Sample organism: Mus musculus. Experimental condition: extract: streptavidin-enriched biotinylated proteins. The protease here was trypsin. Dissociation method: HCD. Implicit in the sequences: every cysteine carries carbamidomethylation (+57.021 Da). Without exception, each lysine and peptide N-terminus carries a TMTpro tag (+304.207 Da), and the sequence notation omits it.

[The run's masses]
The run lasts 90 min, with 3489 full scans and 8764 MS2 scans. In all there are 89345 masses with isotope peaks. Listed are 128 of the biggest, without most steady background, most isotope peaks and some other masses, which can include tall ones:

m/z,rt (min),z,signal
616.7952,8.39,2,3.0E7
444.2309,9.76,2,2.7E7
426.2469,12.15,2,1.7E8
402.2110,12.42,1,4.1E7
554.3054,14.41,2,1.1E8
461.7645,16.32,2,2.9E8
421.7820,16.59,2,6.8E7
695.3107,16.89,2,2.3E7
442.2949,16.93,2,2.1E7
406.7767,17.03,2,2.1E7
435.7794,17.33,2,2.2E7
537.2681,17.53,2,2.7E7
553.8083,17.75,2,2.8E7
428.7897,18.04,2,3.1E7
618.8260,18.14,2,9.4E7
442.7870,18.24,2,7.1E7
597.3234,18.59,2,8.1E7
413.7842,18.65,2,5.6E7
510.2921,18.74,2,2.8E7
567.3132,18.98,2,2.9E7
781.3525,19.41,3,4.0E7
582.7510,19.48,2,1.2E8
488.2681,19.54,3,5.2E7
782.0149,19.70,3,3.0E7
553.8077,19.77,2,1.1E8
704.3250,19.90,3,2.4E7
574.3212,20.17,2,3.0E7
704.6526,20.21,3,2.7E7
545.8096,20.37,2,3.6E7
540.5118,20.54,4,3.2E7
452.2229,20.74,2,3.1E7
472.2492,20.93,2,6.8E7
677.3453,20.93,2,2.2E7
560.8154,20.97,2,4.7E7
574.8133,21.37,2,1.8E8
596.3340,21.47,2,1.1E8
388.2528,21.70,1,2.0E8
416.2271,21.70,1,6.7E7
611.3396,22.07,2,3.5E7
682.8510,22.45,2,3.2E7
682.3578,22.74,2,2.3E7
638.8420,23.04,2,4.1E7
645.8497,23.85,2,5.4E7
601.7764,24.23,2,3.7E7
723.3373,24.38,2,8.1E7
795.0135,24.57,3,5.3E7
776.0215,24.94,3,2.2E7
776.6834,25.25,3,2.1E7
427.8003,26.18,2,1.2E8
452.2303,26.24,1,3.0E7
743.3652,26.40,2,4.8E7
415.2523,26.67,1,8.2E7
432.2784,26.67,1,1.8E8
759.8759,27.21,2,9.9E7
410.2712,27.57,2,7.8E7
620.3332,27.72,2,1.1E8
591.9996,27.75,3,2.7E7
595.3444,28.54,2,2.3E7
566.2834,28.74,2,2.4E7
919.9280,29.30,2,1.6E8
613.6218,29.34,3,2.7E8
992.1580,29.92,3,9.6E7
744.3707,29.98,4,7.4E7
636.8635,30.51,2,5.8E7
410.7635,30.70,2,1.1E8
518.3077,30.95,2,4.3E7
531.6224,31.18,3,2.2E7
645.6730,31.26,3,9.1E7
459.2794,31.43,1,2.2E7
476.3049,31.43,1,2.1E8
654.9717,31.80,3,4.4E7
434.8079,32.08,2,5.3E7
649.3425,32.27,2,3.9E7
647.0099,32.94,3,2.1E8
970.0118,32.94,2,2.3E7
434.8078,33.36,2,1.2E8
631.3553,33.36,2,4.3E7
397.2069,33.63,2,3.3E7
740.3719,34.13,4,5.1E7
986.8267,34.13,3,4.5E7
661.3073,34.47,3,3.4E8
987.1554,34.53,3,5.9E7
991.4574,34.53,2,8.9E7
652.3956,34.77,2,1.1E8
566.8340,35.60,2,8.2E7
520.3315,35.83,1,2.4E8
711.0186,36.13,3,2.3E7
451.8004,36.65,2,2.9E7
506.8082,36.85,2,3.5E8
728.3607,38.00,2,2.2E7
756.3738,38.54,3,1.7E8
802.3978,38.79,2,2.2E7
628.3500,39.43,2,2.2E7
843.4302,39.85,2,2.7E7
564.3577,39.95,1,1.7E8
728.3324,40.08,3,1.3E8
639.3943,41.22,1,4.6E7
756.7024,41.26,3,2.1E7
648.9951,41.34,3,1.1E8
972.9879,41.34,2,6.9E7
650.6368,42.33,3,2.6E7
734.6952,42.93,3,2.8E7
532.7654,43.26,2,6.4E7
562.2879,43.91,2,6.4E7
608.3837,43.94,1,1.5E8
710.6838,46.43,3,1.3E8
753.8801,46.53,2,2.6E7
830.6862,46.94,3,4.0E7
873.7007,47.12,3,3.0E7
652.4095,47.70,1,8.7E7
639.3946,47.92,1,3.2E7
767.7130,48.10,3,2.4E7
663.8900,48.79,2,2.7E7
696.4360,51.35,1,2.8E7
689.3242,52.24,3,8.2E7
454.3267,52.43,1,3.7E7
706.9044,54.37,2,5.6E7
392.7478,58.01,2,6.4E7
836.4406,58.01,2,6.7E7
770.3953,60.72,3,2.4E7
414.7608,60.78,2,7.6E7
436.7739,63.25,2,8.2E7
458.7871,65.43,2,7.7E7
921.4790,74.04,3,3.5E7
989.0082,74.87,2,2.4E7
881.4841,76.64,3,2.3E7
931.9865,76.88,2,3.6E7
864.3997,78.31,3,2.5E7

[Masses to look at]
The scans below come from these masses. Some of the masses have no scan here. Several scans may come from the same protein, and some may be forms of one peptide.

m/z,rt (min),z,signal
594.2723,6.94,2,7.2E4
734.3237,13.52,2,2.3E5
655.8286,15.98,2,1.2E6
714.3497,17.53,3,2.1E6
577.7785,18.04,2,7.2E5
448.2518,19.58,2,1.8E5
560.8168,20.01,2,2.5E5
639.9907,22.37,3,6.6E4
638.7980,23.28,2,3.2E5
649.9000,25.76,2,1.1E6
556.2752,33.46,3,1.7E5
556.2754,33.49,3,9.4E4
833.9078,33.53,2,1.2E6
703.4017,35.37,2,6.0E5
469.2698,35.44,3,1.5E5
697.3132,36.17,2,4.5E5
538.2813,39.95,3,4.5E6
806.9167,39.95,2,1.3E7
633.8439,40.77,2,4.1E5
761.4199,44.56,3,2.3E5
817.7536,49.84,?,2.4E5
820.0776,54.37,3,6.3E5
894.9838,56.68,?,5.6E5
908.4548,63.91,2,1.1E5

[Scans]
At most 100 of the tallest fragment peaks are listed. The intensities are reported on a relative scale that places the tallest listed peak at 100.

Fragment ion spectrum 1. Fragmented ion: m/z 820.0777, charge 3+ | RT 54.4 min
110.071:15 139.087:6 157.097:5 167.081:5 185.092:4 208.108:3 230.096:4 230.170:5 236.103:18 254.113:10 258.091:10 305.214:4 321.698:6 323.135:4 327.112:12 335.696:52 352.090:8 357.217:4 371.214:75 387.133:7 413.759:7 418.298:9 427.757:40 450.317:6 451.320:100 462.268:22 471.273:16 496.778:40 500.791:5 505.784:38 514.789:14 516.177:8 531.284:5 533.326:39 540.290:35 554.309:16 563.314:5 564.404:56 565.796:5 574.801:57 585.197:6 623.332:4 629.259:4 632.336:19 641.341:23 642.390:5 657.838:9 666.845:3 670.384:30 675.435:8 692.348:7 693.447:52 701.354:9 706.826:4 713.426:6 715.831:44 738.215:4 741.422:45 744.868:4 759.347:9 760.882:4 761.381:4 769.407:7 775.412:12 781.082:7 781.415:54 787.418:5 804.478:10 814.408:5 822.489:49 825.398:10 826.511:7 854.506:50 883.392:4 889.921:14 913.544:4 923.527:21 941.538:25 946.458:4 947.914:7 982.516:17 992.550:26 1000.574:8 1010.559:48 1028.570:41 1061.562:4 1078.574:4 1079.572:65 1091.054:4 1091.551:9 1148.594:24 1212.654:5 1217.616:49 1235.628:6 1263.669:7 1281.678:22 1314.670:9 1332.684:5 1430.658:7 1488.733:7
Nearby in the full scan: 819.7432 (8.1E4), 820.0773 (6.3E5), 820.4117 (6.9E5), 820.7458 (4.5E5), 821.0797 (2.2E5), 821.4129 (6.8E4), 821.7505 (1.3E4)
Explained peaks:
  451.320 y1
  371.214 b4²⁺
  1079.572 y6
  574.801 y7-H3PO4²⁺
  564.404 y2
  335.696 b3²⁺
  693.447 y3
  854.506 b5
  822.489 y4
  1010.559 b7-H2O
  741.422 b4
  715.831 y9²⁺
  1028.570 b7
  427.757 b5²⁺
  533.326 b2
  505.784 b7-H2O²⁺
  540.290 y6²⁺
  670.384 b3
  941.538 b6
  1148.594 y7-H3PO4
  641.341 b10-H3PO4²⁺
  462.268 b6-H2O²⁺
  1281.678 b10-H3PO4
  923.527 b6-H2O
  982.516 y5
  471.273 b6²⁺
  554.309 b8-H2O²⁺
  110.071 Imm-H
  514.789 b7²⁺
  804.478 y4-H2O
  258.091 internal PC
  418.298 b1
  759.347 y10²⁺
  675.435 y3-H2O
  516.177 internal PCEE
  1000.574 a7
  352.090 internal PSS[Phospho]
  1430.658 y9
  947.914 b14²⁺
  826.511 a5
  387.133 internal PCE
  713.426 a4
  1235.628 y8-H3PO4
  167.081 internal SP-H2O
  814.408 parent-NH3³⁺
  642.390 a3
  563.314 b8²⁺
  1332.684 y9-H3PO4
  787.418 parent-H3PO4³⁺
  1212.654 b9
  157.097 internal SP-CO
  531.284 y6-H2O²⁺
  230.096 internal PC-CO
  883.392 b13²⁺
  629.259 internal PCEEI
  706.826 y9-H2O²⁺
  305.214 whole tag
  1061.562 y6-H2O
  913.544 a6
  738.215 internal PSS[Phospho]PCE
  185.092 internal SP
  666.845 y9-H3PO4²⁺
Possible sequences:
1. LDHALSSPSS[Phospho]PCEEIK (confident)

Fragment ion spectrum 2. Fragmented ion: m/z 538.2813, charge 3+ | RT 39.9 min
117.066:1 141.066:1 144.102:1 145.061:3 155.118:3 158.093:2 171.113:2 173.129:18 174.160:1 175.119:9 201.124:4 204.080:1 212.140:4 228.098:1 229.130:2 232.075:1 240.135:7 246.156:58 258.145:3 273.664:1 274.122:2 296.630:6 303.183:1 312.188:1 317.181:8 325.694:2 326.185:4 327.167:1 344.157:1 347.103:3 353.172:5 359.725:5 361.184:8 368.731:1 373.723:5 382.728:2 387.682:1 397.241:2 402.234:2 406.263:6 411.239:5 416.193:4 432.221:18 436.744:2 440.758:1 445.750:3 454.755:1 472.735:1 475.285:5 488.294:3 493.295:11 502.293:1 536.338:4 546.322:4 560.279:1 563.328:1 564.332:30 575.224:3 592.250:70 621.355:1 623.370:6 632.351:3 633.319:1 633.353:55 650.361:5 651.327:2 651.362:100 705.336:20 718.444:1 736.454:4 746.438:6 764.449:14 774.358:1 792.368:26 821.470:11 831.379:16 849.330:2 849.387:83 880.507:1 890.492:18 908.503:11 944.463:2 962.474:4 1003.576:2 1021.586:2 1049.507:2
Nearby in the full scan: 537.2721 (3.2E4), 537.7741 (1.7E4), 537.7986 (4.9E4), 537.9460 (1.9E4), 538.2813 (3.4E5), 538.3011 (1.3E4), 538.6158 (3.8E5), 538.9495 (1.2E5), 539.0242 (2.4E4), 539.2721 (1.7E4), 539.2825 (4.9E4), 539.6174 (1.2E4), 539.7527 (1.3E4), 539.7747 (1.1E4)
Explained peaks:
  651.362 b4
  849.387 y8
  592.250 y5
  246.156 y2
  633.353 b4-H2O
  564.332 b3
  792.368 y7
  705.336 y6
  173.129 internal SI-CO
  890.492 b7-H2O
  432.221 y4
  831.379 y8-H2O
  764.449 b5
  493.295 b2
  821.470 b6
  908.503 b7
  175.119 y1
  361.184 y3
  240.135 internal SIG-H2O
  746.438 b5-H2O
  406.263 b1
  296.630 y5²⁺
  623.370 a4
  475.285 b2-H2O
  353.172 y6²⁺
  962.474 y9
  201.124 internal SI
  736.454 a5
  416.193 y8-H2O²⁺
  536.338 a3
  546.322 b3-H2O
  347.103 internal CAD
  145.061 internal GS
  258.145 internal SIG
  575.224 y5-NH3
  158.093 y1-NH3
  944.463 y9-H2O
  274.122 internal LC
  229.130 y2-NH3
  171.113 internal IG
  1021.586 b8
  1049.507 y10
  1003.576 b8-H2O
  774.358 y7-H2O
  204.080 internal CA-CO
  880.507 a7
  232.075 internal CA
  472.735 y9-H2O²⁺
  344.157 y3-NH3
  117.066 internal GS-CO
  387.682 y7-H2O²⁺
Possible sequences:
1. TSASIGSLCADAR (confident)

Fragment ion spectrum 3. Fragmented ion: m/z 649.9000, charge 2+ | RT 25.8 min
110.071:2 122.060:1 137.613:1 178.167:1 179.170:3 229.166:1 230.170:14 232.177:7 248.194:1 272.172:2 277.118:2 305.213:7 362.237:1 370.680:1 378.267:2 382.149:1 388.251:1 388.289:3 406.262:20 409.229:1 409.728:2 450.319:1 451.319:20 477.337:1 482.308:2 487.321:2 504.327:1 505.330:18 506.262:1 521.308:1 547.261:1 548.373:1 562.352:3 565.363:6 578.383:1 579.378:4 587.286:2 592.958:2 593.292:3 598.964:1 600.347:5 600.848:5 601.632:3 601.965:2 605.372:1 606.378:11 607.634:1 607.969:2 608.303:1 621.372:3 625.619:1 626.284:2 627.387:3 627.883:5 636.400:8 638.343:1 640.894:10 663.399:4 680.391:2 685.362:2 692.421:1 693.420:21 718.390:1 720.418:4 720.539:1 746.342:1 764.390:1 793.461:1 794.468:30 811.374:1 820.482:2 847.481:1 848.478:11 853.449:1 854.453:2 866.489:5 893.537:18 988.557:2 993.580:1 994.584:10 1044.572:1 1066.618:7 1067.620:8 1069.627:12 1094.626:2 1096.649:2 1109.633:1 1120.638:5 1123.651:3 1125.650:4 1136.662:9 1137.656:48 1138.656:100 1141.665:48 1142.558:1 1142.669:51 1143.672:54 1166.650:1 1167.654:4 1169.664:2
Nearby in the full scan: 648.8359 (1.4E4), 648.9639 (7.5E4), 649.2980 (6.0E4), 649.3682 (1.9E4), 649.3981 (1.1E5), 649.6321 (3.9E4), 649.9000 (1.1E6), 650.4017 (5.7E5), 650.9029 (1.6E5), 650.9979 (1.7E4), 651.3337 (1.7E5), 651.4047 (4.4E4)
Explained peaks:
  794.468 y5
  693.420 y4
  406.262 b1
  451.319 y1
  893.537 y6
  505.330 b2
  848.478 b6
  606.378 b3
  640.894 parent-H2O²⁺
  636.400 y3
  305.213 whole tag
  663.399 b4
  720.418 b5
  579.378 y2
  562.352 y2-NH3
  487.321 b2-H2O
  820.482 a6
  378.267 a1
  578.383 a3
  692.421 a5
  477.337 a2
Possible sequences:
1. TVTGGQK (confident)

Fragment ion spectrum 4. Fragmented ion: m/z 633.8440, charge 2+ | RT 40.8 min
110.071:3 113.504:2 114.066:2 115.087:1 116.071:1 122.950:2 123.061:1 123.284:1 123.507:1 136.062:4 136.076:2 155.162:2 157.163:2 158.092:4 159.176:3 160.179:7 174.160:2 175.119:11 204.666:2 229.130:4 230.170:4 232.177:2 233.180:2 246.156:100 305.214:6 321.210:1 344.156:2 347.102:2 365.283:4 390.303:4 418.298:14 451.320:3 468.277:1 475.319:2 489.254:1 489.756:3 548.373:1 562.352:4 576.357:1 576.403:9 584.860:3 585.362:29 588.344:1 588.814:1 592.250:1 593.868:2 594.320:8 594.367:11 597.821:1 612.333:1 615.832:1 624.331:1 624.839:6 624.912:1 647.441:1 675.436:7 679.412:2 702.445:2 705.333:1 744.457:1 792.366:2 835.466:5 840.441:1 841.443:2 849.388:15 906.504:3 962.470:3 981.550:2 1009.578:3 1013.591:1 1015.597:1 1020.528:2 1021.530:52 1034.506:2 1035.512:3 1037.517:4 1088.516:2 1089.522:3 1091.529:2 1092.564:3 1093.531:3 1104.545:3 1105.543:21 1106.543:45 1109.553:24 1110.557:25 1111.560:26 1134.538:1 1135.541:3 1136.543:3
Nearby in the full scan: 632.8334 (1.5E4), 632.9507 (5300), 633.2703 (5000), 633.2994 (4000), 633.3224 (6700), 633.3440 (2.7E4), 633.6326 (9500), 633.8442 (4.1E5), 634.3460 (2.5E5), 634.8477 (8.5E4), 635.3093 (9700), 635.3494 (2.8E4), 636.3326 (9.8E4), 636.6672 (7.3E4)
Relative to scan 2, this peptide measures about 346.15 Da lighter. Shared peaks include scan 2's y1, y2, y5, y6, y7 and y8. Shifted by that mass: scan 2's b5 to 418.298 (b1 here), b6 to 475.319 (b2 here), b7 to 562.352 (b3 here), b8 to 675.436 (b4 here).
Explained peaks:
  246.156 y2
  1021.530 b7
  849.388 y8
  418.298 b1
  175.119 y1
  675.436 b4
  305.214 whole tag
  624.839 parent-H2O²⁺
  835.466 b5
  158.092 y1-NH3
  229.130 y2-NH3
  390.303 a1
  562.352 b3
  906.504 b6
  1092.564 b8
  347.102 internal CAD
  475.319 b2
  344.156 y3-NH3
  792.366 y7
  705.333 y6
  592.250 y5
  647.441 a4
Possible sequences:
1. IGSLCADAR (confident)

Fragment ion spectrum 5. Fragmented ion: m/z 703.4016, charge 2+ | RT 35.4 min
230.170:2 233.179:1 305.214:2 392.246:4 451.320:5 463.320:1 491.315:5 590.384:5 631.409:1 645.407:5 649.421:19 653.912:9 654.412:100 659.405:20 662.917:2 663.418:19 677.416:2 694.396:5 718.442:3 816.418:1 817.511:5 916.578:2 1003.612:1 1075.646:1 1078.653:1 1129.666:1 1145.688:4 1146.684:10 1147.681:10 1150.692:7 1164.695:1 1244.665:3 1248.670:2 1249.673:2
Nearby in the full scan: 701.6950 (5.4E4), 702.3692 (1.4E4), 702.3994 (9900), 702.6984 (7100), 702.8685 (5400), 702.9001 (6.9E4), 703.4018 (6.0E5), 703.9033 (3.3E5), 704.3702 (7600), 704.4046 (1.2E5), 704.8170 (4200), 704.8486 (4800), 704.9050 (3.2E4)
Explained peaks:
  654.412 parent-H3PO4²⁺
  659.405 b4-H3PO4
  649.421 y3
  694.396 parent-H2O²⁺
  590.384 b3
  451.320 y1
  817.511 y5-H3PO4
  491.315 b2
  392.246 b1
  718.442 y4-H3PO4
  916.578 y6-H3PO4
  305.214 whole tag
  463.320 a2
  631.409 y3-H2O
  816.418 y4
Possible sequences:
1. SVVS[Phospho]PTK (confident)

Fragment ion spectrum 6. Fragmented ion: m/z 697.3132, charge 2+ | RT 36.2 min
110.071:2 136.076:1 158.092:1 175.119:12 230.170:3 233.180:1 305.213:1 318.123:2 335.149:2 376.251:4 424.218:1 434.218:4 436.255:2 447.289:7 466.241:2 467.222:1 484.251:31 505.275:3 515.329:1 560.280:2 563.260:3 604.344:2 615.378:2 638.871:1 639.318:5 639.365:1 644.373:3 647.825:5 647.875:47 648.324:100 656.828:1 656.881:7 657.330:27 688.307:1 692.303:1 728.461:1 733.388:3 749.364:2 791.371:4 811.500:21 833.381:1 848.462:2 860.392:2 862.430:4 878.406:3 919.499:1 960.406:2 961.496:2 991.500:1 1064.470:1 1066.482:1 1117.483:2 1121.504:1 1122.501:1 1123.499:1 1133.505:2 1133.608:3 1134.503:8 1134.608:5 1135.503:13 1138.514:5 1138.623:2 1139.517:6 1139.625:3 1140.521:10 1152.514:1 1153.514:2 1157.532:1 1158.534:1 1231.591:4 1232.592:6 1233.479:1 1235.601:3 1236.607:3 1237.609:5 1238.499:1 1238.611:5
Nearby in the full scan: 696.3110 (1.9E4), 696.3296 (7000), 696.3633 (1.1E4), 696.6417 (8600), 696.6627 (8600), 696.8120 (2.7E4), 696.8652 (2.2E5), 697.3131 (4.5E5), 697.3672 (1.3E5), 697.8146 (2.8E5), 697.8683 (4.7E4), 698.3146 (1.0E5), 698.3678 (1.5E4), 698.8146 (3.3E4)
Explained peaks:
  648.324 parent-H3PO4²⁺
  175.119 y1
  791.371 y6
  862.430 b5-H3PO4
  434.218 y3
  563.260 y4
  505.275 b2-H3PO4
  733.388 b4-H3PO4
  961.496 b6-H3PO4
  318.123 y2-NH3
  436.255 b1
  860.392 y7-H3PO4
  604.344 b3-H3PO4
  335.149 y2
  960.406 b5
  692.303 y5
  305.213 whole tag
  688.307 parent-H2O²⁺
  158.092 y1-NH3
Possible sequences:
1. MS[Phospho]VEEVCR (confident)

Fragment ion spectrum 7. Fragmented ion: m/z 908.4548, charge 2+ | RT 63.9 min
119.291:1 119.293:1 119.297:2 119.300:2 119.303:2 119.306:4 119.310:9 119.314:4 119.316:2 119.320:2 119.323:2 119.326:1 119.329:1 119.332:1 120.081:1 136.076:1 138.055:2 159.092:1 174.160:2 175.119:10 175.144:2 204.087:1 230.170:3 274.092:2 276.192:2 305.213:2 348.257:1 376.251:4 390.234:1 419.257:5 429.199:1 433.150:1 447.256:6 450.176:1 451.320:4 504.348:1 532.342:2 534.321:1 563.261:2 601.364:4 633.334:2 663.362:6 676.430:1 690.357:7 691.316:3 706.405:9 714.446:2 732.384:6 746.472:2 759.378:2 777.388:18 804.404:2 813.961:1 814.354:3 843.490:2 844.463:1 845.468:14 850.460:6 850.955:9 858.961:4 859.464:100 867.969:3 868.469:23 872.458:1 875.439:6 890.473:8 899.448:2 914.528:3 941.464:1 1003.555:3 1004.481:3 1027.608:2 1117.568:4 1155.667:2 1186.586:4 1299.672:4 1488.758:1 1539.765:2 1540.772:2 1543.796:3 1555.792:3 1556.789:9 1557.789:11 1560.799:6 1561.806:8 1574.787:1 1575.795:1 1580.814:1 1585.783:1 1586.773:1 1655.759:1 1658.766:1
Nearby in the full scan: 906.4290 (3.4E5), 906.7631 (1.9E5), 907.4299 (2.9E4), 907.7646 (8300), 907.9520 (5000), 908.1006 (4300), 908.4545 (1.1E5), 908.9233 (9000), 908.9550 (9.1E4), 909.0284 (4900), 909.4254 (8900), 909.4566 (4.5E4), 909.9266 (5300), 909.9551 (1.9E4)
Explained peaks:
  859.464 parent-H3PO4²⁺
  175.119 y1
  875.439 y7
  419.257 b1
  601.364 b3-H3PO4
  1186.586 y10-H3PO4
  1117.568 y9
  1299.672 y11-H3PO4
  914.528 b6-H3PO4
  691.316 y5
  1004.481 y8
  899.448 parent-H2O²⁺
  532.342 b2
  843.490 b5-H3PO4
  1027.608 b7-H3PO4
  305.213 whole tag
  804.404 y6
  1155.667 b8-H3PO4
  714.446 b4-H3PO4
  563.261 y4
  450.176 y3
  941.464 b5
  433.150 y3-NH3
  504.348 a2
Possible sequences:
1. NLS[Phospho]LEAIQLCDR (confident)

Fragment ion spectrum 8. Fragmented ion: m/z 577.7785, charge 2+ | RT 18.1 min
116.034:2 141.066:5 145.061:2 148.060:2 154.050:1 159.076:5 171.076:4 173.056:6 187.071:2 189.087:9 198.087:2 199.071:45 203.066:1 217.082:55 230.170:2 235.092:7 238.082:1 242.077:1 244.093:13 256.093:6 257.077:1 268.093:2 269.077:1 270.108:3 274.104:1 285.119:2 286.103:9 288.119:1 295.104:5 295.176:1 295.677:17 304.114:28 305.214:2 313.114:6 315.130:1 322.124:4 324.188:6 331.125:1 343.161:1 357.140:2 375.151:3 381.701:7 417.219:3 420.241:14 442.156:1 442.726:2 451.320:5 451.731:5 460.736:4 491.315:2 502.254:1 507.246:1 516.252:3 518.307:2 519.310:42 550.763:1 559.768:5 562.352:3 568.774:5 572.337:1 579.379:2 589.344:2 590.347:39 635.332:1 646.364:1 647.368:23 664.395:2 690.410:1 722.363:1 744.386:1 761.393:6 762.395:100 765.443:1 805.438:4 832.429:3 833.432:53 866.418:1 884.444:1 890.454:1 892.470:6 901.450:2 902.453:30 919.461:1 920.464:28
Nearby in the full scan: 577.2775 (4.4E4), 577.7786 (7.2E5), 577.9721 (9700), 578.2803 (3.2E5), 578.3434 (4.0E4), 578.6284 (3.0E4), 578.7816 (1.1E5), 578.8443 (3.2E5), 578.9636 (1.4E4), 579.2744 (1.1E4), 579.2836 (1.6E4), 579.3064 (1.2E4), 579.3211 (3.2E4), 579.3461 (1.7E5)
Explained peaks:
  762.395 b5
  217.082 y2-H2O
  833.432 b6
  519.310 b2
  590.347 b3
  902.453 b7-H2O
  304.114 y3-H2O
  920.464 b7
  647.368 b4
  420.241 b1
  244.093 internal AGD
  235.092 y2
  256.093 internal DAS-H2O
  173.056 internal GD
  892.470 a7
  141.066 internal AS-H2O
  159.076 internal AS
  568.774 parent-H2O²⁺
  805.438 a6
  322.124 y3
  375.151 y4-H2O
  562.352 a3
  270.108 internal ASE-H2O
  187.071 internal DA
  491.315 a2
  305.214 whole tag
  145.061 internal GD-CO
  315.130 internal AGDA
  274.104 internal DAS
  331.125 internal GDAS
  744.386 b5-H2O
  343.161 internal VAGD
  572.337 b3-H2O
  288.119 internal ASE
Possible sequences:
1. DVAGDASES (confident)

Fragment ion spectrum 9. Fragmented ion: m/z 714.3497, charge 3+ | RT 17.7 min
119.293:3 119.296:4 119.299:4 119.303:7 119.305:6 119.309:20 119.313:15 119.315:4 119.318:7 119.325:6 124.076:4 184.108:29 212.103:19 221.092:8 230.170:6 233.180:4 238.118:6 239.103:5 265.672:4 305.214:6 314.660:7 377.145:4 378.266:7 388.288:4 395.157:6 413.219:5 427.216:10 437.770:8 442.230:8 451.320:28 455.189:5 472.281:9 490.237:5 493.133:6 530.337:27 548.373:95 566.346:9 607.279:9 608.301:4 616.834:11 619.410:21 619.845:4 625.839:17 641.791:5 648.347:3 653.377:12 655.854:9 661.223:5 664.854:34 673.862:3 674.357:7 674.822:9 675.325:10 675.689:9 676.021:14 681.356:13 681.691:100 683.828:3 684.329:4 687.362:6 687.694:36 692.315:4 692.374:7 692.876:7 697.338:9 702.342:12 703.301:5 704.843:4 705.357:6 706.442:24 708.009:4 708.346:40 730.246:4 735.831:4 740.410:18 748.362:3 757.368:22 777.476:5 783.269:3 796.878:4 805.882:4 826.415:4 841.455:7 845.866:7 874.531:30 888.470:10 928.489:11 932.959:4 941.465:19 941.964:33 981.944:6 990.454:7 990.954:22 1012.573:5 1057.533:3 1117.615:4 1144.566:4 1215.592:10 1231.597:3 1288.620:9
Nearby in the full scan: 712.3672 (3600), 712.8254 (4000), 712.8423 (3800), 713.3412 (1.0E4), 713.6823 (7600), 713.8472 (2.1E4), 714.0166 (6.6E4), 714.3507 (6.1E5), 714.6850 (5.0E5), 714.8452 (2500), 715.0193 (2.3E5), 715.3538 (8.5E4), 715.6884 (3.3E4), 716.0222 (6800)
Explained peaks:
  681.691 parent-H3PO4³⁺
  708.346 parent-H2O³⁺
  451.320 y1
  530.337 b2-H3PO4
  757.368 y12²⁺
  740.410 y4
  653.377 y3
  928.489 y6
  427.216 b4²⁺
  566.346 y2
  607.279 b8²⁺
  1288.620 y10
  845.866 b13²⁺
  314.660 b2²⁺
  841.455 y5
  305.214 whole tag
  641.791 b9-H2O²⁺
  490.237 b6-H2O²⁺
  796.878 b13-H3PO4²⁺
  265.672 b2-H3PO4²⁺
  692.315 b10-H2O²⁺
  735.831 b11-H2O²⁺
  1144.566 y8
  748.362 y12-H2O²⁺
  1057.533 y7
  1231.597 y9
Possible sequences:
1. RS[Phospho]PQGSSESTSSDK (confident)

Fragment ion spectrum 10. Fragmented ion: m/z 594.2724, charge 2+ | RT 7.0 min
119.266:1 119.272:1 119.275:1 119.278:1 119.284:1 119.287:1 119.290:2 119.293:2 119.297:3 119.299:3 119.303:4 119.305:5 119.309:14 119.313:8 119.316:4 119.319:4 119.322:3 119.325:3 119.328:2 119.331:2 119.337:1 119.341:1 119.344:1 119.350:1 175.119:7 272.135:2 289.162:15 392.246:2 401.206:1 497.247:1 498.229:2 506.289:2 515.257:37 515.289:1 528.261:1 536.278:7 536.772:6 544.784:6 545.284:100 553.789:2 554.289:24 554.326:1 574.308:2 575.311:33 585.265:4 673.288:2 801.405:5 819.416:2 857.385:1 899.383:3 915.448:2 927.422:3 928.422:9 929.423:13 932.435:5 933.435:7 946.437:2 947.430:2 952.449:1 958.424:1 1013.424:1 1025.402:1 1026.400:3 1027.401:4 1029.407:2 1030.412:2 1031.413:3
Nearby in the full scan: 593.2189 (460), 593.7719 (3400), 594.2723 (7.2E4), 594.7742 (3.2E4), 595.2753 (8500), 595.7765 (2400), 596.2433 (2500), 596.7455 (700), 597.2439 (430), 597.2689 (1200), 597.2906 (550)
Explained peaks:
  545.284 parent-H3PO4²⁺
  515.257 y4
  575.311 b3-H3PO4
  289.162 y2
  175.119 y1
  801.405 b5-H3PO4
  585.265 parent-H2O²⁺
  899.383 b5
  392.246 b1
  506.289 b2
  272.135 y2-NH3
  915.448 b6-H3PO4
  673.288 b3
  498.229 y4-NH3
  497.247 y4-H2O
  1013.424 b6
Possible sequences:
1. SNS[Phospho]PENR (confident)

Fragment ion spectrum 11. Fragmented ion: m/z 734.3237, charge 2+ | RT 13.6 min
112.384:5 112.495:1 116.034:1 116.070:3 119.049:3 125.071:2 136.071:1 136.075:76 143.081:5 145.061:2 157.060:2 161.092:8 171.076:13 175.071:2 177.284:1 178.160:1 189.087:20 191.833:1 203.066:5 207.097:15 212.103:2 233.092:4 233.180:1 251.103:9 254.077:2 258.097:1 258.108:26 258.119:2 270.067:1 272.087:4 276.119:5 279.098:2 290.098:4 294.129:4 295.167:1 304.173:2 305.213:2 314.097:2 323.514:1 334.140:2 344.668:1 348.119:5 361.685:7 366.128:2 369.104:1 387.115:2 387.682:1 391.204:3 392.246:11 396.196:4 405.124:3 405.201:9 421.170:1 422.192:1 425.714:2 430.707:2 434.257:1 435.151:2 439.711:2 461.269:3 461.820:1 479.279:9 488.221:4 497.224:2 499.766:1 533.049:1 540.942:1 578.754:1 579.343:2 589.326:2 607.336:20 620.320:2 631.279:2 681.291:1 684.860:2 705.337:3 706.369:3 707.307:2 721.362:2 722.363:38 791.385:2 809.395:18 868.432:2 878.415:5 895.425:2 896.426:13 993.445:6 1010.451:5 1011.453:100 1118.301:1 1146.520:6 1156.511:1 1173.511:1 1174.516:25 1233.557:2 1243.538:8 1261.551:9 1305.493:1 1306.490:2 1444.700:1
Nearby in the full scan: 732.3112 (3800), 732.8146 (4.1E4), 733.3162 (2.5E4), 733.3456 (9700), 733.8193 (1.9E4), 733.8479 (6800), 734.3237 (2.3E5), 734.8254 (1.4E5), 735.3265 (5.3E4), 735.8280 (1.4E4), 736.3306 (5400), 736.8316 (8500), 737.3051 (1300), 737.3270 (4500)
Explained peaks:
  1011.453 b7
  136.075 Imm-Y
  722.363 b4
  1174.516 b8
  189.087 y2-H2O
  607.336 b3
  809.395 b5
  207.097 y2
  896.426 b6
  392.246 b1
  1261.551 b9
  479.279 b2
  251.103 internal YS
  1243.538 b9-H2O
  993.445 b7-H2O
  1146.520 a8
  348.119 internal SDY-H2O
  276.119 y3-H2O
  203.066 internal DS
  878.415 b6-H2O
  272.087 internal DSS-H2O
  233.092 internal YS-H2O
  290.098 internal DSS
  294.129 y3
  405.124 internal DSSD
  705.337 b4-NH3
  461.269 b2-H2O
  366.128 internal SDY
  589.326 b3-H2O
  868.432 a6
  157.060 internal SS-H2O
  1233.557 a9
  305.213 whole tag
  175.071 internal SS
  579.343 a3
  791.385 b5-H2O
  279.098 internal DY
  1156.511 b8-H2O
Possible sequences:
1. SSQDSSDYSTS (confident)

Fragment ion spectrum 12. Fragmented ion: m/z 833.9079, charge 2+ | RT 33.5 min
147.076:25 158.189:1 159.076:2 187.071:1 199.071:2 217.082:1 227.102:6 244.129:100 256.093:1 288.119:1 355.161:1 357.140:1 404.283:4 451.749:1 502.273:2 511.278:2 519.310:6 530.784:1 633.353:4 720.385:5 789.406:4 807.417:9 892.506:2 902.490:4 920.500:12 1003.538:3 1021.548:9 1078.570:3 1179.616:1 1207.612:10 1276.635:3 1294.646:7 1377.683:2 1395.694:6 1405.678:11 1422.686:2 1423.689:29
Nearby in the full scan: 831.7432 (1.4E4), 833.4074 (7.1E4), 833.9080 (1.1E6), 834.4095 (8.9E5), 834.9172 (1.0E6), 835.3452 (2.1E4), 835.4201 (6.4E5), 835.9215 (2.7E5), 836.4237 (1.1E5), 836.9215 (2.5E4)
Explained peaks:
  244.129 y2
  1423.689 b11
  147.076 y1
  920.500 b6
  1405.678 b11-H2O
  1207.612 b9
  1021.548 b7
  807.417 b5
  1294.646 b10
  519.310 b2
  1395.694 a11
  227.102 y2-NH3
  720.385 b4
  789.406 b5-H2O
  404.283 b1
  902.490 b6-H2O
  633.353 b3
  1078.570 b8
  1003.538 b7-H2O
  1276.635 b10-H2O
  892.506 a6
  199.071 internal ES-H2O
  159.076 internal TG
  288.119 internal TGE
  1179.616 a9
  355.161 y3-H2O
  187.071 internal GE
  217.082 internal ES
Possible sequences:
1. VDNSSLTGESEPQ (confident)

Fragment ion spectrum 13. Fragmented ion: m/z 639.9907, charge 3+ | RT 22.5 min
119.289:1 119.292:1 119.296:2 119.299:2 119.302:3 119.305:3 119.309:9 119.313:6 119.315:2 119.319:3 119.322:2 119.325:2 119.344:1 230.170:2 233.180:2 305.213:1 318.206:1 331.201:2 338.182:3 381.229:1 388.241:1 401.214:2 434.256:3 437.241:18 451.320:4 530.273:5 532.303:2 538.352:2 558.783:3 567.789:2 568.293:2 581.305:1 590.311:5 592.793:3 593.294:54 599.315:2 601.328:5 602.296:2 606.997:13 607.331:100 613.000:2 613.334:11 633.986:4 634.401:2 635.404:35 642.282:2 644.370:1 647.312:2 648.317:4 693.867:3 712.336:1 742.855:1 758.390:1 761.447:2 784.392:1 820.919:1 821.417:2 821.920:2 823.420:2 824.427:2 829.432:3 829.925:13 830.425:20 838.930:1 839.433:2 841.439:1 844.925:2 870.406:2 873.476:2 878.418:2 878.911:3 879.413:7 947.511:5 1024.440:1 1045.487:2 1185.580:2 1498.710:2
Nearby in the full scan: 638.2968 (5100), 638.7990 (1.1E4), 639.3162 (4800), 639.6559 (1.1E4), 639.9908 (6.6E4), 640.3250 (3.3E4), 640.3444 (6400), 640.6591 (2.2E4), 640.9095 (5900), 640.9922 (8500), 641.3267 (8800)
Explained peaks:
  607.331 parent-H3PO4³⁺
  593.294 b9-H3PO4²⁺
  635.404 y3
  437.241 b5²⁺
  947.511 y7-H3PO4
  530.273 b7²⁺
  633.986 parent-H2O³⁺
  451.320 y1
  434.256 b1
  558.783 b8²⁺
  693.867 y11-H3PO4²⁺
  1045.487 y7
  642.282 b9²⁺
  1185.580 b9-H3PO4
  761.447 y5-H3PO4
  538.352 y2
  873.476 b5
  331.201 b3²⁺
  644.370 b3-NH3
  318.206 y3²⁺
  305.213 whole tag
  742.855 y11²⁺
  784.392 y4-H2O
  381.229 y5-H3PO4²⁺
Possible sequences:
1. EARPDGEGS[Phospho]PSK (confident)

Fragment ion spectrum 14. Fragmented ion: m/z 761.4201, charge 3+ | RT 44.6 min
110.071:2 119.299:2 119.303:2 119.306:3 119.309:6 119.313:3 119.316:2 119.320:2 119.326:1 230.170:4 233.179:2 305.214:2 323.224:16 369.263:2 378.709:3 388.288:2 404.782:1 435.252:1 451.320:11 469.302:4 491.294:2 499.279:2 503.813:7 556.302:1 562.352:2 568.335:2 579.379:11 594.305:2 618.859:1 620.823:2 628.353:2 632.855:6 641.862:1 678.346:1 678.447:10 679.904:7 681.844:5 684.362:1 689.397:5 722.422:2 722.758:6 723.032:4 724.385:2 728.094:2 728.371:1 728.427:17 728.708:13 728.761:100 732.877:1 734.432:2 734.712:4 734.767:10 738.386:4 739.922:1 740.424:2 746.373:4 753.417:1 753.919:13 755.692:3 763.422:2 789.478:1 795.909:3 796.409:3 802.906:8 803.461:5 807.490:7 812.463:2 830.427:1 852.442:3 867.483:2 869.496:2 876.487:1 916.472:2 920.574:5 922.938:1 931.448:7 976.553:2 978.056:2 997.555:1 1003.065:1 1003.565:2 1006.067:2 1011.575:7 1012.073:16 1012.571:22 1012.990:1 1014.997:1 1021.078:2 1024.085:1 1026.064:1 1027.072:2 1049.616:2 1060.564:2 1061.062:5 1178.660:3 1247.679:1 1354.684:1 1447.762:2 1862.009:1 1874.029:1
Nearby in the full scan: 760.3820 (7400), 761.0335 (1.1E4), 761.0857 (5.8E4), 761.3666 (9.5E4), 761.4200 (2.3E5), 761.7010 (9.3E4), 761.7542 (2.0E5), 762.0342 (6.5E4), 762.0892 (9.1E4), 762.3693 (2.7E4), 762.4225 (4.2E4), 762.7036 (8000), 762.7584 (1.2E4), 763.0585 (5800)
Explained peaks:
  728.761 parent-H3PO4³⁺
  753.919 b8-H3PO4²⁺
  451.320 y1
  579.379 y2
  678.447 y3
  802.906 b8²⁺
  807.490 y4
  503.813 b4-H3PO4²⁺
  632.855 b6-H3PO4²⁺
  803.461 b9-H3PO4²⁺
  920.574 y5
  689.397 b7-H3PO4²⁺
  681.844 b6²⁺
  469.302 b3²⁺
  738.386 b7²⁺
  852.442 b9²⁺
  1178.660 y7
  867.483 b10-H3PO4²⁺
  568.335 b5-H3PO4²⁺
  1049.616 y6
  369.263 b1²⁺
  562.352 y2-NH3
  305.214 whole tag
  724.385 y10-H3PO4²⁺
  1447.762 y10-H3PO4
  916.472 b10²⁺
  789.478 y4-H2O
  1247.679 y8-H3PO4
  404.782 b2²⁺
Possible sequences:
1. KAES[Phospho]EELEVQK (confident)

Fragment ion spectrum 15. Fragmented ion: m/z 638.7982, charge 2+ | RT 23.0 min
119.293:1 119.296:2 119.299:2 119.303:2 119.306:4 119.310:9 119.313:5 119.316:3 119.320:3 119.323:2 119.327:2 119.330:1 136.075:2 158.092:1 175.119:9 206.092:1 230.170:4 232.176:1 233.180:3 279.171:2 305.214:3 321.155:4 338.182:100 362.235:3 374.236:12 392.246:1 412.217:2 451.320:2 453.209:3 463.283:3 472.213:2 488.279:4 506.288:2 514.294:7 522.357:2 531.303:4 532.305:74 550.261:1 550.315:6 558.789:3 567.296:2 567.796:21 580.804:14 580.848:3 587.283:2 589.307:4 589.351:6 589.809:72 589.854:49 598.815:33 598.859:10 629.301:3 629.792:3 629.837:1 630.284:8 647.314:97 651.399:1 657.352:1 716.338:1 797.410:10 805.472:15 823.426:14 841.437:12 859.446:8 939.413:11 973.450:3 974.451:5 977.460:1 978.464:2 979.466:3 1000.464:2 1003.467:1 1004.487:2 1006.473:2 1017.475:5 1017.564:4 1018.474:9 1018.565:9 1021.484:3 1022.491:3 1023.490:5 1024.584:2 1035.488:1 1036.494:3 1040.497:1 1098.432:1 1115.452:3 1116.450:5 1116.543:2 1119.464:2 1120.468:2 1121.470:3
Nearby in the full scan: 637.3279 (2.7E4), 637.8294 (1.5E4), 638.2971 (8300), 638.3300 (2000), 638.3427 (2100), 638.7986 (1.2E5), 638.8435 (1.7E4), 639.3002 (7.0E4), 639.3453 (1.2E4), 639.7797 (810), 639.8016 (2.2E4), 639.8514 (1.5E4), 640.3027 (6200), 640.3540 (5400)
Explained peaks:
  338.182 y2
  647.314 y5
  532.305 b3-H3PO4
  589.809 parent-H3PO4²⁺
  841.437 b6-H3PO4
  939.413 b6
  175.119 y1
  630.284 b3
  321.155 y2-NH3
  629.301 y5-H2O
  453.209 y3
  362.235 b1
  629.792 parent-H2O²⁺
  305.214 whole tag
  463.283 b2
  136.075 Imm-Y
  158.092 y1-NH3
  550.261 y4
  716.338 y6-H3PO4
Possible sequences:
1. GTS[Phospho]PPDYR (confident)

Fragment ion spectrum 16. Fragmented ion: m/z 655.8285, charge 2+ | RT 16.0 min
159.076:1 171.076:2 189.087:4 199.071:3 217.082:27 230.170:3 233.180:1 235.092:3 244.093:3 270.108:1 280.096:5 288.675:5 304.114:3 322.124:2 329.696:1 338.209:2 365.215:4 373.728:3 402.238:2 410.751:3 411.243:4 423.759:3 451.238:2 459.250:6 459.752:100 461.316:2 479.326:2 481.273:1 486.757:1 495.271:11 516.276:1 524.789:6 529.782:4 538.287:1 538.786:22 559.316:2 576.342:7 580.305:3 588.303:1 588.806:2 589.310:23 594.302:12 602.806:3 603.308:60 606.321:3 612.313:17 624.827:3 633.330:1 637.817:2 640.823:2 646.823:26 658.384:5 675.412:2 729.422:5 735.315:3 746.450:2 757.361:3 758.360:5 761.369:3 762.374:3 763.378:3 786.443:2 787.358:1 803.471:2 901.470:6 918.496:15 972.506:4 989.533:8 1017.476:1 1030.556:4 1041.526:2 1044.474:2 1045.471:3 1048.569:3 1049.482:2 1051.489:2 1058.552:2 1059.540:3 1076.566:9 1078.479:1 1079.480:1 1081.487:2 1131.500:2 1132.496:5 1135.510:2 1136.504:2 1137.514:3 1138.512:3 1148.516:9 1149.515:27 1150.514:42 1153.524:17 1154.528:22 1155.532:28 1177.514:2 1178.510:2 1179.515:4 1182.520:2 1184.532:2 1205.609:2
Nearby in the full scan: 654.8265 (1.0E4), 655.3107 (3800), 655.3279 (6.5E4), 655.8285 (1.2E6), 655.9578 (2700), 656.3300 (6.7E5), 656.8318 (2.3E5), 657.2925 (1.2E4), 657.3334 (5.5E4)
Relative to scan 8, the neutral mass is about 156.10 Da heavier. The peaks in common include that scan's y2 and y3. Moved by the same mass: scan 8's b1 to 576.342 (b2 here), b2 to 675.412 (b3 here), b3 to 746.450 (b4 here), b4 to 803.471 (b5 here), b5 to 918.496 (b6 here).
Explained peaks:
  459.752 b6²⁺
  603.308 b9²⁺
  217.082 y2-H2O
  646.823 parent-H2O²⁺
  538.786 b8²⁺
  918.496 b6
  594.302 b9-H2O²⁺
  495.271 b7²⁺
  1076.566 b8
  989.533 b7
  576.342 b2
  901.470 b6-NH3
  729.422 b4-NH3
  658.384 b3-NH3
  972.506 b7-NH3
  529.782 b8-H2O²⁺
  1048.569 a8
  1059.540 b8-NH3
  244.093 internal AGD
  304.114 y3-H2O
  235.092 y2
  735.315 y8
  559.316 b2-NH3
  746.450 b4
  402.238 b5²⁺
  675.412 b3
  322.124 y3
  803.471 b5
  1058.552 b8-H2O
  451.238 b6-NH3²⁺
  786.443 b5-NH3
  461.316 b1
  1205.609 b9
  486.757 b7-NH3²⁺
  159.076 internal AS
Possible sequences:
1. RDVAGDASES (confident)

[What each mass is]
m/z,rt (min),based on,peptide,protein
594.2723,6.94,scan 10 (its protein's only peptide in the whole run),SNS[Phospho]PENR,Ank3 (rests on one peptide)
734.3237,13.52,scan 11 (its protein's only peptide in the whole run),SSQDSSDYSTS,Mtor (rests on one peptide)
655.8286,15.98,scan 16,RDVAGDASES,Atp1a3
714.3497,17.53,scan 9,RS[Phospho]PQGSSESTSSDK,Sgsm1
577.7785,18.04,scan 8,DVAGDASES,Atp1a3
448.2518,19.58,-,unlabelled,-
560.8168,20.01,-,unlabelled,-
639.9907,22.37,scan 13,EARPDGEGS[Phospho]PSK,Bcr
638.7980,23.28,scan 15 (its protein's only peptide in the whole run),GTS[Phospho]PPDYR,Tbc1d9b (rests on one peptide)
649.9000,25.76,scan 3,TVTGGQK,Plp1
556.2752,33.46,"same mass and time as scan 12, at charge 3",VDNSSLTGESEPQ,Atp1a3 (or a close relative)
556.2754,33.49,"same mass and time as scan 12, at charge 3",VDNSSLTGESEPQ,Atp1a3 (or a close relative)
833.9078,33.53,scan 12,VDNSSLTGESEPQ,Atp1a3 (or a close relative)
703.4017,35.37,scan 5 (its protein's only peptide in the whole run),SVVS[Phospho]PTK,Ank3 (rests on one peptide)
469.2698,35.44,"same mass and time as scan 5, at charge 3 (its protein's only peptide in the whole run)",SVVS[Phospho]PTK,Ank3 (rests on one peptide)
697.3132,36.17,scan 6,MS[Phospho]VEEVCR,Atp1a3
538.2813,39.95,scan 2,TSASIGSLCADAR,Plp1
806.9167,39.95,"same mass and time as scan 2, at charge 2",TSASIGSLCADAR,Plp1
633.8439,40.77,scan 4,IGSLCADAR,Plp1
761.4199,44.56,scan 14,KAES[Phospho]EELEVQK,Srcin1
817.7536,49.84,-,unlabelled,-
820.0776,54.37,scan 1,LDHALSSPSS[Phospho]PCEEIK,Phyhipl
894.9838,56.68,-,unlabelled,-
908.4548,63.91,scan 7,NLS[Phospho]LEAIQLCDR,Phyhipl

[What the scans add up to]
- Scans 1 and 7: 2 peptides of Phytanoyl-CoA hydroxylase-interacting protein-like (Phyhipl, Q8BGT8). These scans cover residues 6-33 of its 375 residues.
- Scans 2, 3 and 4: 3 peptides of Myelin proteolipid protein (Plp1, P60202). These scans cover residues 116-122 and 193-205 of its 277 residues.
- Scans 5 and 10: 2 peptides of 480-kDa ankyrinG (Ank3, W6PPR4). These scans cover residues 1676-1682 and 2660-2666 of its 4332 residues.
- Scans 6, 8, 12 and 16: 4 peptides of Sodium/potassium-transporting ATPase subunit alpha-3 (Atp1a3, Q6PIC6). These scans cover residues 36-43, 203-215 and 435-444 of its 1013 residues. 1 of the peptides could also come from a close relative.